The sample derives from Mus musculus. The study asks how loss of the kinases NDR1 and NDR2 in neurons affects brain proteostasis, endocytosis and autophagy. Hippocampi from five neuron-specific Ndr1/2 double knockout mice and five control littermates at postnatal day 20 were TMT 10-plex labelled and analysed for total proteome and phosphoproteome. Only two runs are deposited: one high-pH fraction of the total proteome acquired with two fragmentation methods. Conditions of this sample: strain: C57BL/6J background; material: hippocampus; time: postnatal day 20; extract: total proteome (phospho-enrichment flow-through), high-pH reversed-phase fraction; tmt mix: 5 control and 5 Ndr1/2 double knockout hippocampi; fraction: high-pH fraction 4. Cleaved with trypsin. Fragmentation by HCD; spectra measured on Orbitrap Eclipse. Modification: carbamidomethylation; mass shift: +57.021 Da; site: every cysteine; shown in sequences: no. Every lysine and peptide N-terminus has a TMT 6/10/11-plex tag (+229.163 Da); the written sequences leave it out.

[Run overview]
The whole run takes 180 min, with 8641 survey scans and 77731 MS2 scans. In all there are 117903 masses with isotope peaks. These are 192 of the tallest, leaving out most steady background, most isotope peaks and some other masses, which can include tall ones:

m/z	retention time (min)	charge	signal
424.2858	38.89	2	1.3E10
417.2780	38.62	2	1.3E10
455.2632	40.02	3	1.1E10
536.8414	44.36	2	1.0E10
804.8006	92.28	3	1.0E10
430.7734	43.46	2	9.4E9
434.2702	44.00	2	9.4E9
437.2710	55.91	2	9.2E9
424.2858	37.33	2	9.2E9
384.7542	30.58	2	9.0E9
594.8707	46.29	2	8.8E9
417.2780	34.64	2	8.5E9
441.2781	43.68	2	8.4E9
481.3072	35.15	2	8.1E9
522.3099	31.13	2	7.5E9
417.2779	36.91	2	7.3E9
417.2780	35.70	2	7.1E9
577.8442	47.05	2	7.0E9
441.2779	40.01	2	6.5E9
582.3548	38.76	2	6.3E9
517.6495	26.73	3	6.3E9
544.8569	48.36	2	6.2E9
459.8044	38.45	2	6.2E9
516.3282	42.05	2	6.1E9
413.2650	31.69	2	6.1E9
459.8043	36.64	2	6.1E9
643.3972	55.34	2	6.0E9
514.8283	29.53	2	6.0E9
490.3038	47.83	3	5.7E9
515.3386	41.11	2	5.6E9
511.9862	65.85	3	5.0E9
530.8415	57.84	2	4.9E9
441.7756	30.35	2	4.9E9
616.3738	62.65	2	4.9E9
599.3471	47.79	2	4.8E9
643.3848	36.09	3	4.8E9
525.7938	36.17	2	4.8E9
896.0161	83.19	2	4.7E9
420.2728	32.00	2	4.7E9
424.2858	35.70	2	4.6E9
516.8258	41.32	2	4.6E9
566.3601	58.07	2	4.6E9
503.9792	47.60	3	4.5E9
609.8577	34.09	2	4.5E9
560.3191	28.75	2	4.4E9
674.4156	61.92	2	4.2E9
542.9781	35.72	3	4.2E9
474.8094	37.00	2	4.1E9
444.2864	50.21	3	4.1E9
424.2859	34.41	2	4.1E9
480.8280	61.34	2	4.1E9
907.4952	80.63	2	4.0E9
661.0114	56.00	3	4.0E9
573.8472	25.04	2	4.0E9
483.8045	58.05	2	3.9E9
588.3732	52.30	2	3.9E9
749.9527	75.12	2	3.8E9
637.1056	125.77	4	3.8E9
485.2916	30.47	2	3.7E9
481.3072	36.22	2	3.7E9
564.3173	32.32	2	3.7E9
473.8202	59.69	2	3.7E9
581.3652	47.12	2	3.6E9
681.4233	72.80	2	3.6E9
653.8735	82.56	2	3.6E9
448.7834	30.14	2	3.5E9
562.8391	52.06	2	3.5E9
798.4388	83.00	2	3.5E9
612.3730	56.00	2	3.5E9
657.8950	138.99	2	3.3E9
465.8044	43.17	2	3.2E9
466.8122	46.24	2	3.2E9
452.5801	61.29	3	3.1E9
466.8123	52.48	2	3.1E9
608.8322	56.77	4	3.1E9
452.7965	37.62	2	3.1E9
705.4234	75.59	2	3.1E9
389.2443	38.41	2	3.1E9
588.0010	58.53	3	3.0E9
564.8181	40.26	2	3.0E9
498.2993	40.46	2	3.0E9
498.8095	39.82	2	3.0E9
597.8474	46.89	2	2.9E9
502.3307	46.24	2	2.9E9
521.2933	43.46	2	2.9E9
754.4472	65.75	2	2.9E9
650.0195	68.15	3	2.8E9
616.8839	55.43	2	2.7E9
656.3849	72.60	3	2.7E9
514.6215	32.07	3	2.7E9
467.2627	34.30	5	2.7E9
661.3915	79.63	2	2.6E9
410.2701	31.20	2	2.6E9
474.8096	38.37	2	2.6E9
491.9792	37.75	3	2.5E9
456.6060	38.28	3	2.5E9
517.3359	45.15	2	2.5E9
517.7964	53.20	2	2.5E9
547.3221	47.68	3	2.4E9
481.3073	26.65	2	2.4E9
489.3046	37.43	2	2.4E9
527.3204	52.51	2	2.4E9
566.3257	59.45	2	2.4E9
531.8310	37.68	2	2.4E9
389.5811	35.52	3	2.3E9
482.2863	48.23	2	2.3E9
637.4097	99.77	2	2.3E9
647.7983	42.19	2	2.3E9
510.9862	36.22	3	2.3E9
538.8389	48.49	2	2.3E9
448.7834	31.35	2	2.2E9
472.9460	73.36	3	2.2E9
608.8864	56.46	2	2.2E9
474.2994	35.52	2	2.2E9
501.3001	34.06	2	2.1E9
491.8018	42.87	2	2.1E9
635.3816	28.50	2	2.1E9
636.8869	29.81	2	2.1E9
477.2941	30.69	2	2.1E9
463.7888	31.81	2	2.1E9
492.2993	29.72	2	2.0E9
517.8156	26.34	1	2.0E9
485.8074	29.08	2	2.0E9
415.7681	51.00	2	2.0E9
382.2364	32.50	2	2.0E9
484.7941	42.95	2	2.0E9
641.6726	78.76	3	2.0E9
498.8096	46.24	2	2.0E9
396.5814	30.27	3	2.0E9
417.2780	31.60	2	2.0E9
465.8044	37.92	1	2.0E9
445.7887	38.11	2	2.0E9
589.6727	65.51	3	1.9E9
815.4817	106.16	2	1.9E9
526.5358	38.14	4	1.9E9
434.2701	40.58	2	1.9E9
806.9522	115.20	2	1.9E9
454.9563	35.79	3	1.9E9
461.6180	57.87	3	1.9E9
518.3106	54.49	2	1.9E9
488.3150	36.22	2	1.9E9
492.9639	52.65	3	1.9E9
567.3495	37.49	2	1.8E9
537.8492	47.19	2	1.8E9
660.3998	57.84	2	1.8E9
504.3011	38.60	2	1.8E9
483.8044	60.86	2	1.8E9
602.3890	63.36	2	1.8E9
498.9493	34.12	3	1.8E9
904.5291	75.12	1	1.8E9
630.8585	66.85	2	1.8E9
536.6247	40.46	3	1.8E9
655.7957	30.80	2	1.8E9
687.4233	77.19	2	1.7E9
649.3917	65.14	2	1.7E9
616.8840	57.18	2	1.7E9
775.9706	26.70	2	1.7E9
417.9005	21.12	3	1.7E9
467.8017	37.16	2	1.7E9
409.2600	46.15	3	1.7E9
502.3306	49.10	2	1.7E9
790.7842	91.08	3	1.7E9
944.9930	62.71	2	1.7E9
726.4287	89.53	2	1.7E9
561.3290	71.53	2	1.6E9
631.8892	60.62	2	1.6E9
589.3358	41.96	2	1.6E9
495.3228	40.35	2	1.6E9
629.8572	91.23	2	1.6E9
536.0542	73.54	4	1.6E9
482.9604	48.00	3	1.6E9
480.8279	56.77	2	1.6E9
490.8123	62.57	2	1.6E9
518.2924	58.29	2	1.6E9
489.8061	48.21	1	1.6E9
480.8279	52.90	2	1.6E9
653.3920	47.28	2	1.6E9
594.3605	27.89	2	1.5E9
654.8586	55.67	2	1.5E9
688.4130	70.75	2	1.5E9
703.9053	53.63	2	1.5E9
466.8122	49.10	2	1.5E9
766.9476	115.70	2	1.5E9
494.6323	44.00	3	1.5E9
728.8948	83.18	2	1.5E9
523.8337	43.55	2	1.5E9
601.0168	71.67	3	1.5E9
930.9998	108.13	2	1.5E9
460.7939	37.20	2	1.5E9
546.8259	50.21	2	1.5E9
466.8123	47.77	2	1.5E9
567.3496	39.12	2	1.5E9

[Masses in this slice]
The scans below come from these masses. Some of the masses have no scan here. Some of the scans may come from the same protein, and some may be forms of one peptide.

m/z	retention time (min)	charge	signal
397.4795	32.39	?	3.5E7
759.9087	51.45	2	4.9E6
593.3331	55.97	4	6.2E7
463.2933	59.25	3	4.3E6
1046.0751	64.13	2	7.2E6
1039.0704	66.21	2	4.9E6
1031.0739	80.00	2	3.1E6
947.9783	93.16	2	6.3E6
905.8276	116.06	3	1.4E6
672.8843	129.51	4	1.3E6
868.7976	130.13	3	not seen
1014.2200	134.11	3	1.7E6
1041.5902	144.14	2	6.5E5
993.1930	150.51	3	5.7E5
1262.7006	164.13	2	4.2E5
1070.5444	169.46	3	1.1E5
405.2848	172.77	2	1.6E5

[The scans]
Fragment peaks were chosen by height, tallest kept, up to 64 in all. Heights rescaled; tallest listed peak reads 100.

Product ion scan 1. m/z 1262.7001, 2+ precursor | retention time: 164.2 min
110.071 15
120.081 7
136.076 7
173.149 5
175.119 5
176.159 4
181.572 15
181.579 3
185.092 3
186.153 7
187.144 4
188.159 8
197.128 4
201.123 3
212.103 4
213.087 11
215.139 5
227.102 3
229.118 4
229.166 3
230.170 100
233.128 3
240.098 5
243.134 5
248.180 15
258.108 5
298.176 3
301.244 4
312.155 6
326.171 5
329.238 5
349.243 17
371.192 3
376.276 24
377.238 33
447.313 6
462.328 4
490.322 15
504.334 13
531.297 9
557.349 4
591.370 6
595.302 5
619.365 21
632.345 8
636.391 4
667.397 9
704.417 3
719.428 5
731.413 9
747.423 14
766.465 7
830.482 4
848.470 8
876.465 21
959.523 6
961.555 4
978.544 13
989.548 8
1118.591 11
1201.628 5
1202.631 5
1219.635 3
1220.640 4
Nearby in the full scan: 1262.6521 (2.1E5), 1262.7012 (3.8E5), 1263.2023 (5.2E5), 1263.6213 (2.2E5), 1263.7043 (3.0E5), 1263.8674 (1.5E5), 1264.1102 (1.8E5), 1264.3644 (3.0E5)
Match: FLEQELETITIPDVYGAK - 99%
Source protein: Phospholipid transfer protein (Pltp, P55065)
Ions assigned: y(1) +K at 376.276; y(2) +A at 447.313; y(3) +G at 504.334; y(4) +Y at 667.397; y(5) +V at 766.465; y(7) +PD at 978.544; b(1) +F at 377.238; b(2) +L at 490.322; b(3) +E at 619.365; b(4) +Q at 747.423; b(5) +E at 876.465; b(6) +L at 989.548; b(7) +E at 1118.591; b(8) +T at 1219.635; b(8)-18 at 1201.628; a(1) at 349.243; a(2) at 462.328; a(3) at 591.370; a(4) at 719.428; a(5) at 848.470; a(6) at 961.555; internal PD-28 at 185.092; internal TI-28 at 187.144; internal TI-18 at 197.128; internal PD at 213.087; internal TI at 215.139; internal EQ-18 at 240.098; internal LE at 243.134; internal EQ at 258.108; internal PDV at 312.155; internal IPD at 326.171; internal LEQ at 371.192; imm. F at 120.081; imm. Y at 136.076; intact tag at 230.170; b(8)-18 iso1 at 1202.631; b(8) iso1 at 1220.640

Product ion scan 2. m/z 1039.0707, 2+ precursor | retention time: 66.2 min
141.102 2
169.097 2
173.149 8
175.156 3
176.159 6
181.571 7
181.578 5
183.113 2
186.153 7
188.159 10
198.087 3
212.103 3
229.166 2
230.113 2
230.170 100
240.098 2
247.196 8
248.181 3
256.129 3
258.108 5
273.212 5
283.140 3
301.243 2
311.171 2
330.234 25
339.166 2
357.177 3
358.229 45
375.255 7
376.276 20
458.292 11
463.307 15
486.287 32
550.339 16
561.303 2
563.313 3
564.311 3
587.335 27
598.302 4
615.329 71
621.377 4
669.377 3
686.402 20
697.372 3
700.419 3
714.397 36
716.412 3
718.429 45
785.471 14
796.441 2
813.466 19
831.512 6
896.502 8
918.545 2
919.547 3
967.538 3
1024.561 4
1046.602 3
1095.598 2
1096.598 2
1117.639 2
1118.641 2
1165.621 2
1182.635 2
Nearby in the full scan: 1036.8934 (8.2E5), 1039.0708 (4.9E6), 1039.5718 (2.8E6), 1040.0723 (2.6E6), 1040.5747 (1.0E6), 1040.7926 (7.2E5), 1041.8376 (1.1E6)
Match: QQEVVM[Oxidation]AGASLPASSK - 99%
Source protein: Golgi resident protein GCP60 (Acbd3, Q8BMP6)
Ions assigned: y(1) +K at 376.276; y(2) +S at 463.307; y(3) +S at 550.339; y(4) +A at 621.377; y(5) +P at 718.429; y(6) +L at 831.512; y(7) +S at 918.545; y(9) +GA at 1046.602; y(10) +A at 1117.639; b(1) +Q at 358.229; b(2) +Q at 486.287; b(3) +E at 615.329; b(4) +V at 714.397; b(5) +V at 813.466; y(5)-18 at 700.419; b(3)-17 at 598.302; b(4)-17 at 697.372; b(6)-64 at 896.502; b(7)-64 at 967.538; b(8)-64 at 1024.561; b(9)-64 at 1095.598; b(10)-64 at 1182.635; a(1) at 330.234; a(2) at 458.292; a(3) at 587.335; a(4) at 686.402; a(5) at 785.471; internal PA-28 at 141.102; internal PA at 169.097; internal QE-28 at 230.113; internal QE-18 at 240.098; internal PAS at 256.129; internal QE at 258.108; internal QEV-18 at 339.166; internal QEV at 357.177; intact tag at 230.170; b(9)-64 iso1 at 1096.598; y(10) iso1 at 1118.641

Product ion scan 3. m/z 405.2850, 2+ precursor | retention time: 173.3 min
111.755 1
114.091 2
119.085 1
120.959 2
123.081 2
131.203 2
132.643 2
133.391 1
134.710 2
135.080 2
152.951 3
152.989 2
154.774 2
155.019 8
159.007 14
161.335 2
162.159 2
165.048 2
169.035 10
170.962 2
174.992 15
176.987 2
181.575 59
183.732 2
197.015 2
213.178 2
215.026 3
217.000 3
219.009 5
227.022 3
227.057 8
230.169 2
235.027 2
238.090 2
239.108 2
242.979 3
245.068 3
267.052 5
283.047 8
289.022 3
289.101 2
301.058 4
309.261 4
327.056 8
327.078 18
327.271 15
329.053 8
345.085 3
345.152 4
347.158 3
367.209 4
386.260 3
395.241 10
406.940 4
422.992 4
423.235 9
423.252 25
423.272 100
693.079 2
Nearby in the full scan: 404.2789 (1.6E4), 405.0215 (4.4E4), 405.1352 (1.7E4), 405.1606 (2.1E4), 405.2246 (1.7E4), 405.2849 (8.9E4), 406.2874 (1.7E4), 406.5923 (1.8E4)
Match: no confident match

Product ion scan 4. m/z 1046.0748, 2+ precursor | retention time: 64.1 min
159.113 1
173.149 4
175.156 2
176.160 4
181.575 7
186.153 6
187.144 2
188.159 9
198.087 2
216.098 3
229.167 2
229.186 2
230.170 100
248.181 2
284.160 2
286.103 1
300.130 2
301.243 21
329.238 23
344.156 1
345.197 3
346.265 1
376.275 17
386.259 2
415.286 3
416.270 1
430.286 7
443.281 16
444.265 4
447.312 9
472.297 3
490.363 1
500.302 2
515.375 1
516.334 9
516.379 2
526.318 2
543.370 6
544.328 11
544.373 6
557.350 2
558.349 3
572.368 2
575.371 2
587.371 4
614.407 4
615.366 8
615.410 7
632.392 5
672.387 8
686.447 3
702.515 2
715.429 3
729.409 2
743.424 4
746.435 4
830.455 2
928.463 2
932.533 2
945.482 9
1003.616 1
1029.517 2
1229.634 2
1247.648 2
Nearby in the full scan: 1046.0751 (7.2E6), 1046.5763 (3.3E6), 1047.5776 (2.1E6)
Match: VNTAGASDTLSVNGQAK - 99%
Source protein: Golgi resident protein GCP60 (Acbd3, Q8BMP6)
Ions assigned: y(1) +K at 376.275; y(2) +A at 447.312; y(3) +Q at 575.371; y(4) +G at 632.392; y(5) +N at 746.435; y(7) +SV at 932.533; b(1) +V at 329.238; b(2) +N at 443.281; b(3) +T at 544.328; b(4) +A at 615.366; b(5) +G at 672.387; b(6) +A at 743.424; b(7) +S at 830.455; b(8) +D at 945.482; y(2)-17 at 430.286; y(3)-17 at 558.349; y(5)-17 at 729.409; b(3)-18 at 526.318; b(8)-17 at 928.463; a(1) at 301.243; a(2) at 415.286; a(3) at 516.334; a(4) at 587.371; a(6) at 715.429; internal NT-18 at 198.087; internal NT at 216.098; internal NGQ at 300.130; internal NTAG at 344.156; intact tag at 230.170

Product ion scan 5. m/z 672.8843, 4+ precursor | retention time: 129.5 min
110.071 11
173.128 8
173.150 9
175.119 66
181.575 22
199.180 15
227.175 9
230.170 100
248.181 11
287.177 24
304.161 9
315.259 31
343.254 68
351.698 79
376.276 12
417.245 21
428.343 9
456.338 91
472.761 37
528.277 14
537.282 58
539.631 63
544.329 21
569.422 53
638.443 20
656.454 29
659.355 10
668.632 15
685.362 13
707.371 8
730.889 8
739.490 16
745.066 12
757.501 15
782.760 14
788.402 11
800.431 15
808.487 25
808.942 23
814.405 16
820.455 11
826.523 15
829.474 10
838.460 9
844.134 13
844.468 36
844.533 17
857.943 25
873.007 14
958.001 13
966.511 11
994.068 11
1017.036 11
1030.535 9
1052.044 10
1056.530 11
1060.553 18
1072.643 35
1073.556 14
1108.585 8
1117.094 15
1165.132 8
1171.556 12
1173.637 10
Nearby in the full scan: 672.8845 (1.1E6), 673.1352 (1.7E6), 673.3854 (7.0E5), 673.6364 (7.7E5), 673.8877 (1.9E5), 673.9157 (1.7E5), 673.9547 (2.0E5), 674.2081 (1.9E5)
Match: LLLSTSLDAKDELEERLER - 99%
Source protein: Integrator complex subunit 3 (Ints3, Q7TPD0)
Ions assigned: y(1) +R at 175.119; y(2) +E at 304.161; y(3) +L at 417.245; y(4)^2 +R at 287.177; y(5)^2 +E at 351.698; y(7)^2 +LE at 472.761; y(8) +E at 1073.556; y(8)^2 at 537.282; y(11)^2 +AKD at 808.942; y(11)^3 at 539.631; y(14)^2 +SLD at 966.511; y(15)^2 +T at 1017.036; y(16)^2 +S at 1060.553; y(16)^3 at 707.371; y(17)^2 +L at 1117.094; y(17)^3 at 745.066; y(18)^2 +L at 1173.637; y(18)^3 at 782.760; b(1) +L at 343.254; b(2) +L at 456.338; b(3) +L at 569.422; b(4) +S at 656.454; b(5) +T at 757.501; b(6) +S at 844.533; b(8) +LD at 1072.643; b(11)^2 +AKD at 808.487; b(12)^2 +E at 873.007; b(14)^2 +LE at 994.068; y(5)-17 at 685.362; y(6)-17 at 814.405; y(8)-17 at 1056.530; y(8)-18^2 at 528.277; y(9)-17 at 1171.556; y(11)-17^2 at 800.431; y(12)-17^2 at 857.943; y(14)-17^2 at 958.001; y(16)-17^2 at 1052.044; y(17)-17^2 at 1108.585; y(18)-17^2 at 1165.132; b(4)-18 at 638.443; b(5)-18 at 739.490; b(6)-18 at 826.523; a(1) at 315.259; a(2) at 428.343; parent-17^4 at 668.632; internal LL-28 at 199.180; internal LL at 227.175; internal DAK at 544.329; internal DAKD at 659.355; intact tag at 230.170

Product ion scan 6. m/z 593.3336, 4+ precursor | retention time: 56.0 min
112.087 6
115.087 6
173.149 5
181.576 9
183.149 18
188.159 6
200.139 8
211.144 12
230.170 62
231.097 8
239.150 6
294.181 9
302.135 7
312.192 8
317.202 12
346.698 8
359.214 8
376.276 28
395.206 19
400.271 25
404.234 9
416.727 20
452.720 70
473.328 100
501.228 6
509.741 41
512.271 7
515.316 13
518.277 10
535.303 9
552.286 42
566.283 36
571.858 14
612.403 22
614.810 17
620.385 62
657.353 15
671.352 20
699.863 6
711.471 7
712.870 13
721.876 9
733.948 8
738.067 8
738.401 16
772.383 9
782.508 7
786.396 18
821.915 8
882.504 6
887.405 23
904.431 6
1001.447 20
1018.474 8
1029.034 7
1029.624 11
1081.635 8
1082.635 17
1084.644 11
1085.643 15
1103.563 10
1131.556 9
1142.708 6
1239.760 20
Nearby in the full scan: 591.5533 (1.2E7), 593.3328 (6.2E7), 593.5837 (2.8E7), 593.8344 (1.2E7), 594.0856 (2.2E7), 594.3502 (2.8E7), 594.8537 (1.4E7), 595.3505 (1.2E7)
Match: SSNRDDNLPLTEAVRPK - 99%
Source protein: Synapse-associated protein 1 (Syap1, Q9D5V6)
Ions assigned: y(1) +K at 376.276; y(2) +P at 473.328; y(5)^2 +AVR at 400.271; y(7) +TE at 1029.624; y(7)^2 at 515.316; y(8) +L at 1142.708; y(8)^2 at 571.858; y(9) +P at 1239.760; y(9)^2 at 620.385; y(11)^2 +NL at 733.948; b(1) +S at 317.202; b(2) +S at 404.234; b(3) +N at 518.277; b(5)^2 +RD at 395.206; b(6) +D at 904.431; b(6)^2 at 452.720; b(7) +N at 1018.474; b(7)^2 at 509.741; b(8) +L at 1131.556; b(8)^2 at 566.283; b(9)^2 +P at 614.810; b(10)^2 +L at 671.352; b(11)^2 +T at 721.876; b(12)^2 +E at 786.396; b(13)^2 +A at 821.915; y(3)-17 at 612.403; y(4)-17 at 711.471; y(5)-17 at 782.508; b(4)-17 at 657.353; b(5)-17 at 772.383; b(6)-17 at 887.405; b(7)-17 at 1001.447; b(7)-17^2 at 501.228; b(11)-18^2 at 712.870; a(8) at 1103.563; internal LP-28 at 183.149; internal LP at 211.144; internal TE at 231.097; internal PLT-18 at 294.181; internal TEA at 302.135; internal PLT at 312.192; internal PLTEA at 512.271; imm. R-17 at 112.087; intact tag at 230.170

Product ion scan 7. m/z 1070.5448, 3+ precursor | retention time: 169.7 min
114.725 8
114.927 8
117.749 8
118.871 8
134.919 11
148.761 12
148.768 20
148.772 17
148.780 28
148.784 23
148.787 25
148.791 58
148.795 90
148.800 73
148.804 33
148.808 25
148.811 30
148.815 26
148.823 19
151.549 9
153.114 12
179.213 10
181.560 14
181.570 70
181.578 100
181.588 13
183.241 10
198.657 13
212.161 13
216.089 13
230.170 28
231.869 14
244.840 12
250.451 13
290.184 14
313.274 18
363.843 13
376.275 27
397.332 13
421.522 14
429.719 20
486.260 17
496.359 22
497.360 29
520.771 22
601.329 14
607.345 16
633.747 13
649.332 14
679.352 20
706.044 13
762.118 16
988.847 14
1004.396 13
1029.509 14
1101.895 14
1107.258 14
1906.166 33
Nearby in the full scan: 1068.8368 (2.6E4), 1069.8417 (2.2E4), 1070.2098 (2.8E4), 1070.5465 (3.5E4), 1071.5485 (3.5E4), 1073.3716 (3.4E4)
Match: none found

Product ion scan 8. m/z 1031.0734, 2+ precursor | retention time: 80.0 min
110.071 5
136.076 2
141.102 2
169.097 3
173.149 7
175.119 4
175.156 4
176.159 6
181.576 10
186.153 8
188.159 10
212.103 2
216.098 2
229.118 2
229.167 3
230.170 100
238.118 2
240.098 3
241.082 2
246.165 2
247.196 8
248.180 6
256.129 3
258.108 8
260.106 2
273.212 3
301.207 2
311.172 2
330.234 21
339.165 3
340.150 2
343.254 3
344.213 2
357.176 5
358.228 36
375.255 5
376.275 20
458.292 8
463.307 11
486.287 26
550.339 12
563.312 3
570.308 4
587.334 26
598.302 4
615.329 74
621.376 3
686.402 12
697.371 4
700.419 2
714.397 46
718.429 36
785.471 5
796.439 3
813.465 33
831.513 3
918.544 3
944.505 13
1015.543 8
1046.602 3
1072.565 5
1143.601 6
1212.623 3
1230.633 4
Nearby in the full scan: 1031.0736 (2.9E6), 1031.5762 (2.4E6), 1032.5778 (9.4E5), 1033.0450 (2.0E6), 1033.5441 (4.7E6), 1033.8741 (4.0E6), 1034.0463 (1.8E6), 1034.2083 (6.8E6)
Against scan 2, this peptide measures about 15.99 Da lighter. Recurring here: that scan's y(1), y(2), y(3), y(4), y(5), y(6), y(7) and y(9).
Match: QQEVVMAGASLPASSK - 99%
Source protein: Golgi resident protein GCP60 (Acbd3, Q8BMP6)
Ions assigned: y(1) +K at 376.275; y(2) +S at 463.307; y(3) +S at 550.339; y(4) +A at 621.376; y(5) +P at 718.429; y(6) +L at 831.513; y(7) +S at 918.544; y(9) +GA at 1046.602; b(1) +Q at 358.228; b(2) +Q at 486.287; b(3) +E at 615.329; b(4) +V at 714.397; b(5) +V at 813.465; b(6) +M at 944.505; b(7) +A at 1015.543; b(8) +G at 1072.565; b(9) +A at 1143.601; b(10) +S at 1230.633; y(5)-18 at 700.419; b(3)-17 at 598.302; b(4)-17 at 697.371; b(5)-17 at 796.439; b(10)-18 at 1212.623; a(1) at 330.234; a(2) at 458.292; a(3) at 587.334; a(4) at 686.402; a(5) at 785.471; internal PA-28 at 141.102; internal PA at 169.097; internal GAS at 216.098; internal EV at 229.118; internal PAS-18 at 238.118; internal QE-18 at 240.098; internal PAS at 256.129; internal QE at 258.108; internal MAG at 260.106; internal QEV-18 at 339.165; internal QEV at 357.176; intact tag at 230.170

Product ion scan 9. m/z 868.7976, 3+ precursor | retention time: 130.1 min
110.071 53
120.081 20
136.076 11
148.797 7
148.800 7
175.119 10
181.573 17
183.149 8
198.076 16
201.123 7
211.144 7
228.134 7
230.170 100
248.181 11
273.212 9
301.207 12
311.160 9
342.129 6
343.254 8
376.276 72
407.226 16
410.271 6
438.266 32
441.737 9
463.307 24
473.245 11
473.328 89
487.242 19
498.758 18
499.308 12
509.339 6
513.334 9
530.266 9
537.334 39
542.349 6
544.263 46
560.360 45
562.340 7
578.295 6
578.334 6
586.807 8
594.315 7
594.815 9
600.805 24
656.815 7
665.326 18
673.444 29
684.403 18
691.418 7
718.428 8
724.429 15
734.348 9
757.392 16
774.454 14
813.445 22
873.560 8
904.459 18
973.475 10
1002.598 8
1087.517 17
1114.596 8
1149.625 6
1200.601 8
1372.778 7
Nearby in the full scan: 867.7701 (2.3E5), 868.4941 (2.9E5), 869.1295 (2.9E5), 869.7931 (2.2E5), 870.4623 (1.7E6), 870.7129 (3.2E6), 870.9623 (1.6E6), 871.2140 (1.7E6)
Match: AHVFECNLESSVESIISPK - 99%
Source protein: Double-strand-break repair protein rad21 homolog (Rad21, Q61550)
Ions assigned: y(1) +K at 376.276; y(2) +P at 473.328; y(3) +S at 560.360; y(4) +I at 673.444; y(6) +SI at 873.560; y(7) +E at 1002.598; b(1) +A at 301.207; b(2) +H at 438.266; b(3) +V at 537.334; b(4) +F at 684.403; b(5) +E at 813.445; b(5)^2 at 407.226; b(6) +C at 973.475; b(6)^2 at 487.242; b(7) +N at 1087.517; b(7)^2 at 544.263; b(8) +L at 1200.601; b(8)^2 at 600.805; b(9)^2 +E at 665.326; y(3)-18 at 542.349; b(9)-17^2 at 656.815; a(1) at 273.212; a(2) at 410.271; a(3) at 509.339; internal SI at 201.123; internal NL at 228.134; imm. H at 110.071; imm. F at 120.081; intact tag at 230.170

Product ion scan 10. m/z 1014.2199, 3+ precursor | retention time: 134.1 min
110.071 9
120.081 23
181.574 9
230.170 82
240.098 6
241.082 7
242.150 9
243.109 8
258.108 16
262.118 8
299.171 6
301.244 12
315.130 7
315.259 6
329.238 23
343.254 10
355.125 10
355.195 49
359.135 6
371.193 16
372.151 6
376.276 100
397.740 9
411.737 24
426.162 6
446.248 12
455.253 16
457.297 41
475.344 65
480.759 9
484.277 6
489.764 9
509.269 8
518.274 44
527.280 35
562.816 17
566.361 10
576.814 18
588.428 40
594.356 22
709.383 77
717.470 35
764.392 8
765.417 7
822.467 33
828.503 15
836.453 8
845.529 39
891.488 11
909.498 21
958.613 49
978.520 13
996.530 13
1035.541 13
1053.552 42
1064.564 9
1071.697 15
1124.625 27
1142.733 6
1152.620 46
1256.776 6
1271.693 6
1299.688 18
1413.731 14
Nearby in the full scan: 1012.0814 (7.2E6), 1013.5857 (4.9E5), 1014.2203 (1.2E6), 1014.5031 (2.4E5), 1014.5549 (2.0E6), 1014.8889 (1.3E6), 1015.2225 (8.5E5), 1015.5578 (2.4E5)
Match: VQHDLSSGVFNNQENAIIQEIVK - 99%
Source protein: Potassium/sodium hyperpolarization-activated cyclic nucleotide-gated channel 2 (Hcn2, O88703)
Ions assigned: y(1) +K at 376.276; y(2) +V at 475.344; y(3) +I at 588.428; y(4) +E at 717.470; y(5) +Q at 845.529; y(6) +I at 958.613; y(7) +I at 1071.697; y(8) +A at 1142.733; y(9) +N at 1256.776; b(1) +V at 329.238; b(2) +Q at 457.297; b(3) +H at 594.356; b(4) +D at 709.383; b(4)^2 at 355.195; b(5) +L at 822.467; b(5)^2 at 411.737; b(6) +S at 909.498; b(6)^2 at 455.253; b(7) +S at 996.530; b(8) +G at 1053.552; b(8)^2 at 527.280; b(9) +V at 1152.620; b(9)^2 at 576.814; b(10) +F at 1299.688; b(11) +N at 1413.731; b(12)^2 +N at 764.392; y(5)-17 at 828.503; b(6)-18 at 891.488; b(6)-18^2 at 446.248; b(7)-18 at 978.520; b(7)-18^2 at 489.764; b(8)-18 at 1035.541; b(8)-18^2 at 518.274; a(1) at 301.244; a(3) at 566.361; a(9) at 1124.625; a(10) at 1271.693; internal QE-18 at 240.098; internal IQ at 242.150; internal NQ at 243.109; internal QE at 258.108; internal FN at 262.118; internal NAI at 299.171; internal ENA at 315.130; internal IQE at 371.193; internal NQE at 372.151; internal IIQE at 484.277; imm. H at 110.071; imm. F at 120.081; intact tag at 230.170

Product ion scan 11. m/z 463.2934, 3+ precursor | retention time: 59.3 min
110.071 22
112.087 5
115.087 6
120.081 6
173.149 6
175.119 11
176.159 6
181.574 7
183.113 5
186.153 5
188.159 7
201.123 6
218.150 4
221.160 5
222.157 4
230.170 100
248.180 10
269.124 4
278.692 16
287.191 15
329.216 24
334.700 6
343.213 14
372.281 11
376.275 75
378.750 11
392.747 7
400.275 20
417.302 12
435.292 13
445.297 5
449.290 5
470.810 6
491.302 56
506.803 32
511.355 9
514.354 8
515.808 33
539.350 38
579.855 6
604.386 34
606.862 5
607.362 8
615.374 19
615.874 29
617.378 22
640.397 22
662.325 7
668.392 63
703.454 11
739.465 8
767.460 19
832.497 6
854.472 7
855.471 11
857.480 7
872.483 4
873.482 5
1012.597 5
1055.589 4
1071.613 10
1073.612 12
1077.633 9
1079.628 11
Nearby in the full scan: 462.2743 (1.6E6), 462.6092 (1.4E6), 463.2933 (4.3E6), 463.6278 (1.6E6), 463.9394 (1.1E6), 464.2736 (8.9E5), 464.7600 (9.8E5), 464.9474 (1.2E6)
Match: GLREVIDK - 99%
Source protein: Phospholipid transfer protein (Pltp, P55065)
Ions assigned: y(1) +K at 376.275; y(2) +D at 491.302; y(3) +I at 604.386; y(4) +V at 703.454; y(5) +E at 832.497; b(1) +G at 287.191; b(2) +L at 400.275; b(3)^2 +R at 278.692; b(4)^2 +E at 343.213; b(5)^2 +V at 392.747; b(6)^2 +I at 449.290; b(7) +D at 1012.597; b(7)^2 at 506.803; b(3)-17 at 539.350; b(4)-17 at 668.392; b(4)-17^2 at 334.700; b(5)-17 at 767.460; a(2) at 372.281; imm. R-17 at 112.087; intact tag at 230.170

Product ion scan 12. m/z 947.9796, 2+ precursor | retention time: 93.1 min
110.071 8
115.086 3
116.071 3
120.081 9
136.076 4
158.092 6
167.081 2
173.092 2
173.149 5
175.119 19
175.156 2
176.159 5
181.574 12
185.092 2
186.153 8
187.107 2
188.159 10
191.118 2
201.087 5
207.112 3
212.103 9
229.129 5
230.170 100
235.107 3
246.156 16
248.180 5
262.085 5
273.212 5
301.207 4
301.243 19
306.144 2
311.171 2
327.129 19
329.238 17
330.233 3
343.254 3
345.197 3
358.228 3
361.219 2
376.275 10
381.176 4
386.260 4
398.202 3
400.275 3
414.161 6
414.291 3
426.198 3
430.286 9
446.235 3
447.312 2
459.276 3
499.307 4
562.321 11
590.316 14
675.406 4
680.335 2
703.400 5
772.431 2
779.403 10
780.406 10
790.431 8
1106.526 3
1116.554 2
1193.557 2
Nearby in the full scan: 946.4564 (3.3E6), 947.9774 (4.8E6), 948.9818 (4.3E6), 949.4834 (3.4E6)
Match: VTCISPNDVSFAEAR - 99%
Source protein: Tubulin-specific chaperone D (Tbcd, Q8BYA0)
Ions assigned: y(1) +R at 175.119; y(2) +A at 246.156; y(4) +AE at 446.235; y(6) +SF at 680.335; y(7) +V at 779.403; b(1) +V at 329.238; b(2) +T at 430.286; b(3) +C at 590.316; b(4) +I at 703.400; b(5) +S at 790.431; b(8) +PND at 1116.554; y(1)-17 at 158.092; y(2)-17 at 229.129; a(1) at 301.243; a(3) at 562.321; a(4) at 675.406; internal SFA at 306.144; internal PND at 327.129; internal SPND at 414.161; internal PNDV at 426.198; imm. F at 120.081; intact tag at 230.170

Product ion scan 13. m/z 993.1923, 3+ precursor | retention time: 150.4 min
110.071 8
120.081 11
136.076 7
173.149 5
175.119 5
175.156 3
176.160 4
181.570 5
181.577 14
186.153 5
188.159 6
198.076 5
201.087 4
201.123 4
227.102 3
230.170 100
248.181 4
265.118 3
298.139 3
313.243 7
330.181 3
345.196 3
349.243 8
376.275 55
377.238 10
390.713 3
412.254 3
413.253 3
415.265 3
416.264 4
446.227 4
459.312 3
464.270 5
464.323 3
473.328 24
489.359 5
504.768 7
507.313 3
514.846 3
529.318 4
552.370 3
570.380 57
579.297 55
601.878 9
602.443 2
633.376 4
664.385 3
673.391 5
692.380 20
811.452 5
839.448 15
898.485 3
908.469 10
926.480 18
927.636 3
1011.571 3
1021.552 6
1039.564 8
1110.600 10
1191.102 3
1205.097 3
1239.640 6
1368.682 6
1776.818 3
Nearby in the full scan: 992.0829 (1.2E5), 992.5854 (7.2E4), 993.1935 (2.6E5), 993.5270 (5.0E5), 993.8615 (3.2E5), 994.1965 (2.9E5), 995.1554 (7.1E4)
Match: FSDLFSLAEEYEDSSTKPPK - 99%
Source protein: Integrator complex subunit 3 (Ints3, Q7TPD0)
Ions assigned: y(1) +K at 376.275; y(2) +P at 473.328; y(3) +P at 570.380; y(4) +K at 927.636; y(4)^2 at 464.323; y(5)^2 +T at 514.846; y(7)^2 +SS at 601.878; b(1) +F at 377.238; b(2) +S at 464.270; b(3) +D at 579.297; b(4) +L at 692.380; b(5) +F at 839.448; b(6) +S at 926.480; b(7) +L at 1039.564; b(8) +A at 1110.600; b(9) +E at 1239.640; b(10) +E at 1368.682; y(3)-18 at 552.370; b(6)-18 at 908.469; b(7)-18 at 1021.552; a(1) at 349.243; a(4) at 664.385; a(5) at 811.452; a(6) at 898.485; a(7) at 1011.571; internal AE at 201.087; internal SL at 201.123; internal TK at 459.312; internal SSTK at 633.376; imm. F at 120.081; imm. Y at 136.076; intact tag at 230.170

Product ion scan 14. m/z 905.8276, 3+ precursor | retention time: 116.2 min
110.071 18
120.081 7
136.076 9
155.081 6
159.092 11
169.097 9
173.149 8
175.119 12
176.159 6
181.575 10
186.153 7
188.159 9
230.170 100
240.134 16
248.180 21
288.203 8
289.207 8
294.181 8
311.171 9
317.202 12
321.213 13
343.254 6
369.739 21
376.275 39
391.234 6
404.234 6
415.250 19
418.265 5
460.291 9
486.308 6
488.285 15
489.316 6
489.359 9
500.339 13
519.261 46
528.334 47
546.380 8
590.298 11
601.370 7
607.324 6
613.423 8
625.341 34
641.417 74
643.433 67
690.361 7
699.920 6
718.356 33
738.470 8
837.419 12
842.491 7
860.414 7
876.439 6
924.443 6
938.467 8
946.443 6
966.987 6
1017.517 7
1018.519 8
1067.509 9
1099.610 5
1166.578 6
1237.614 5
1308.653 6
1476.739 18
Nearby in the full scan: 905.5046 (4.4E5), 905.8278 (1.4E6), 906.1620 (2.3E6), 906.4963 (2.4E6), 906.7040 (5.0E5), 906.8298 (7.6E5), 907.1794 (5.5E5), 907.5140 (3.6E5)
Match: SSDAQWLTAEERDQLIPGLK - 99%
Source protein: Pterin-4-alpha-carbinolamine dehydratase 2 (Pcbd2, Q9CZL5)
Ions assigned: y(1) +K at 376.275; y(2) +L at 489.359; y(3) +G at 546.380; y(4) +P at 643.433; b(1) +S at 317.202; b(2) +S at 404.234; b(3) +D at 519.261; b(4) +A at 590.298; b(5) +Q at 718.356; b(7) +WL at 1017.517; a(1) at 289.207; a(5) at 690.361; imm. W at 159.092; intact tag at 230.170; b(7) iso1 at 1018.519

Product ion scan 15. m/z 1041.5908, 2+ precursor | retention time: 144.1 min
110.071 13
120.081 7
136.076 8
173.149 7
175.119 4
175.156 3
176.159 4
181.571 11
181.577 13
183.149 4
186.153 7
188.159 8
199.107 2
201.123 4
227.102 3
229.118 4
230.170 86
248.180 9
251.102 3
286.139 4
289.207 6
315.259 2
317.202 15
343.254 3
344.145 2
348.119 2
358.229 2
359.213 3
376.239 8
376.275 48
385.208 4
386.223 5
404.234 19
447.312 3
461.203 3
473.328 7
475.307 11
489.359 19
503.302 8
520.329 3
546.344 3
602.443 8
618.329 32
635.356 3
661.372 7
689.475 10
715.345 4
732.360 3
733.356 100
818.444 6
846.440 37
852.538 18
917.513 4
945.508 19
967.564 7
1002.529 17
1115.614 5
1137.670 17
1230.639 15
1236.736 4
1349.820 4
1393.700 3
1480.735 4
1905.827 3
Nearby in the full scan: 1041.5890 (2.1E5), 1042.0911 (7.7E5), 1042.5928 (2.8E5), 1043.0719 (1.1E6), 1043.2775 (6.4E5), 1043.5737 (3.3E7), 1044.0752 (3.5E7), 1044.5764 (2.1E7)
Match: SSVDDLVGIDYSLLK - 99%
Source protein: Phospholipid transfer protein (Pltp, P55065)
Ions assigned: y(1) +K at 376.275; y(2) +L at 489.359; y(3) +L at 602.443; y(4) +S at 689.475; y(5) +Y at 852.538; y(6) +D at 967.564; y(8) +GI at 1137.670; y(9) +V at 1236.736; y(10) +L at 1349.820; b(1) +S at 317.202; b(2) +S at 404.234; b(3) +V at 503.302; b(4) +D at 618.329; b(5) +D at 733.356; b(6) +L at 846.440; b(7) +V at 945.508; b(8) +G at 1002.529; b(9) +I at 1115.614; b(10) +D at 1230.639; b(11) +Y at 1393.700; b(12) +S at 1480.735; b(2)-18 at 386.223; b(5)-18 at 715.345; a(1) at 289.207; a(2) at 376.239; a(3) at 475.307; a(6) at 818.444; a(7) at 917.513; internal SL at 201.123; internal DL at 229.118; internal YS at 251.102; internal GID at 286.139; internal DDL at 344.145; internal DLVG at 385.208; imm. Y at 136.076; intact tag at 230.170

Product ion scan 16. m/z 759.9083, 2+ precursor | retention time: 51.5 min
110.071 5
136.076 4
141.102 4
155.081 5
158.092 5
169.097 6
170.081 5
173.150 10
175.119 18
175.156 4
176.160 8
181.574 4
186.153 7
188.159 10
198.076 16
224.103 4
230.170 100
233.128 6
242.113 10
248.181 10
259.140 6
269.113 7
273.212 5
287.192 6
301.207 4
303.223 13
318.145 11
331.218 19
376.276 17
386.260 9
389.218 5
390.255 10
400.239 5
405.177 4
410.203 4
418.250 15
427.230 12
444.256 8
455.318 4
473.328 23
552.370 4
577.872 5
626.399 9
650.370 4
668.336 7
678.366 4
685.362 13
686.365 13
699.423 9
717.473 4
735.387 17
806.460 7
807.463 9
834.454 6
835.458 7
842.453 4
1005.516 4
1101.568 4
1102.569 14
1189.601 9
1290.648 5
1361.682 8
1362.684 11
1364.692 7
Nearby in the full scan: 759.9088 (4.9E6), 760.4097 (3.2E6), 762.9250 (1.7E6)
Match: TSPYGVPGSPATR - 99%
Source protein: Potassium/sodium hyperpolarization-activated cyclic nucleotide-gated channel 2 (Hcn2, O88703)
Ions assigned: y(1) +R at 175.119; y(4) +PAT at 444.256; y(7) +PGS at 685.362; y(11) at 1101.568; b(1) +T at 331.218; b(2) +S at 418.250; b(4) +PY at 678.366; b(5) +G at 735.387; b(6) +V at 834.454; y(1)-17 at 158.092; y(2)-17 at 259.140; y(4)-17 at 427.230; y(7)-17 at 668.336; b(2)-18 at 400.239; a(1) at 303.223; a(2) at 390.255; a(4) at 650.370; a(6) at 806.460; internal PGS-18 at 224.103; internal PGS at 242.113; internal PYG at 318.145; internal SPYG at 405.177; internal PGSPA at 410.203; imm. Y at 136.076; intact tag at 230.170

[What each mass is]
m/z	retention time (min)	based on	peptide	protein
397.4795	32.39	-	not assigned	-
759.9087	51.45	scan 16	TSPYGVPGSPATR	Hcn2
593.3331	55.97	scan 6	SSNRDDNLPLTEAVRPK	Syap1
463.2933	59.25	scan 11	GLREVIDK	Pltp
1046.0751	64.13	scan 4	VNTAGASDTLSVNGQAK	Acbd3
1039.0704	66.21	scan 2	QQEVVM[Oxidation]AGASLPASSK	Acbd3
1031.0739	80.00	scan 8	QQEVVMAGASLPASSK	Acbd3
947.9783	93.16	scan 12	VTCISPNDVSFAEAR	Tbcd
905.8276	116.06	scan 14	SSDAQWLTAEERDQLIPGLK	Pcbd2
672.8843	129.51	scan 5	LLLSTSLDAKDELEERLER	Ints3
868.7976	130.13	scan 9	AHVFECNLESSVESIISPK	Rad21
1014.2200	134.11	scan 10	VQHDLSSGVFNNQENAIIQEIVK	Hcn2
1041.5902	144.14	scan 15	SSVDDLVGIDYSLLK	Pltp
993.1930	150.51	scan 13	FSDLFSLAEEYEDSSTKPPK	Ints3
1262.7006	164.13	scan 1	FLEQELETITIPDVYGAK	Pltp
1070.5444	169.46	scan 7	not assigned	-
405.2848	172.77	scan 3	not assigned	-

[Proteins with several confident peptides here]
- Scans 1, 11 and 15: 3 peptides of Phospholipid transfer protein (Pltp, P55065). These scans cover residues 41-58, 207-221 and 467-474 of its 493 residues.
- Scans 2, 4 and 8: 2 peptides of Golgi resident protein GCP60 (Acbd3, Q8BMP6). These scans cover residues 304-336 of its 525 residues.
- Scans 5 and 13: 2 peptides of Integrator complex subunit 3 (Ints3, Q7TPD0). These scans cover residues 35-53 and 965-984 of its 1041 residues.
- Scans 10 and 16: 2 peptides of Potassium/sodium hyperpolarization-activated cyclic nucleotide-gated channel 2 (Hcn2, O88703). These scans cover residues 647-669 and 763-775 of its 863 residues.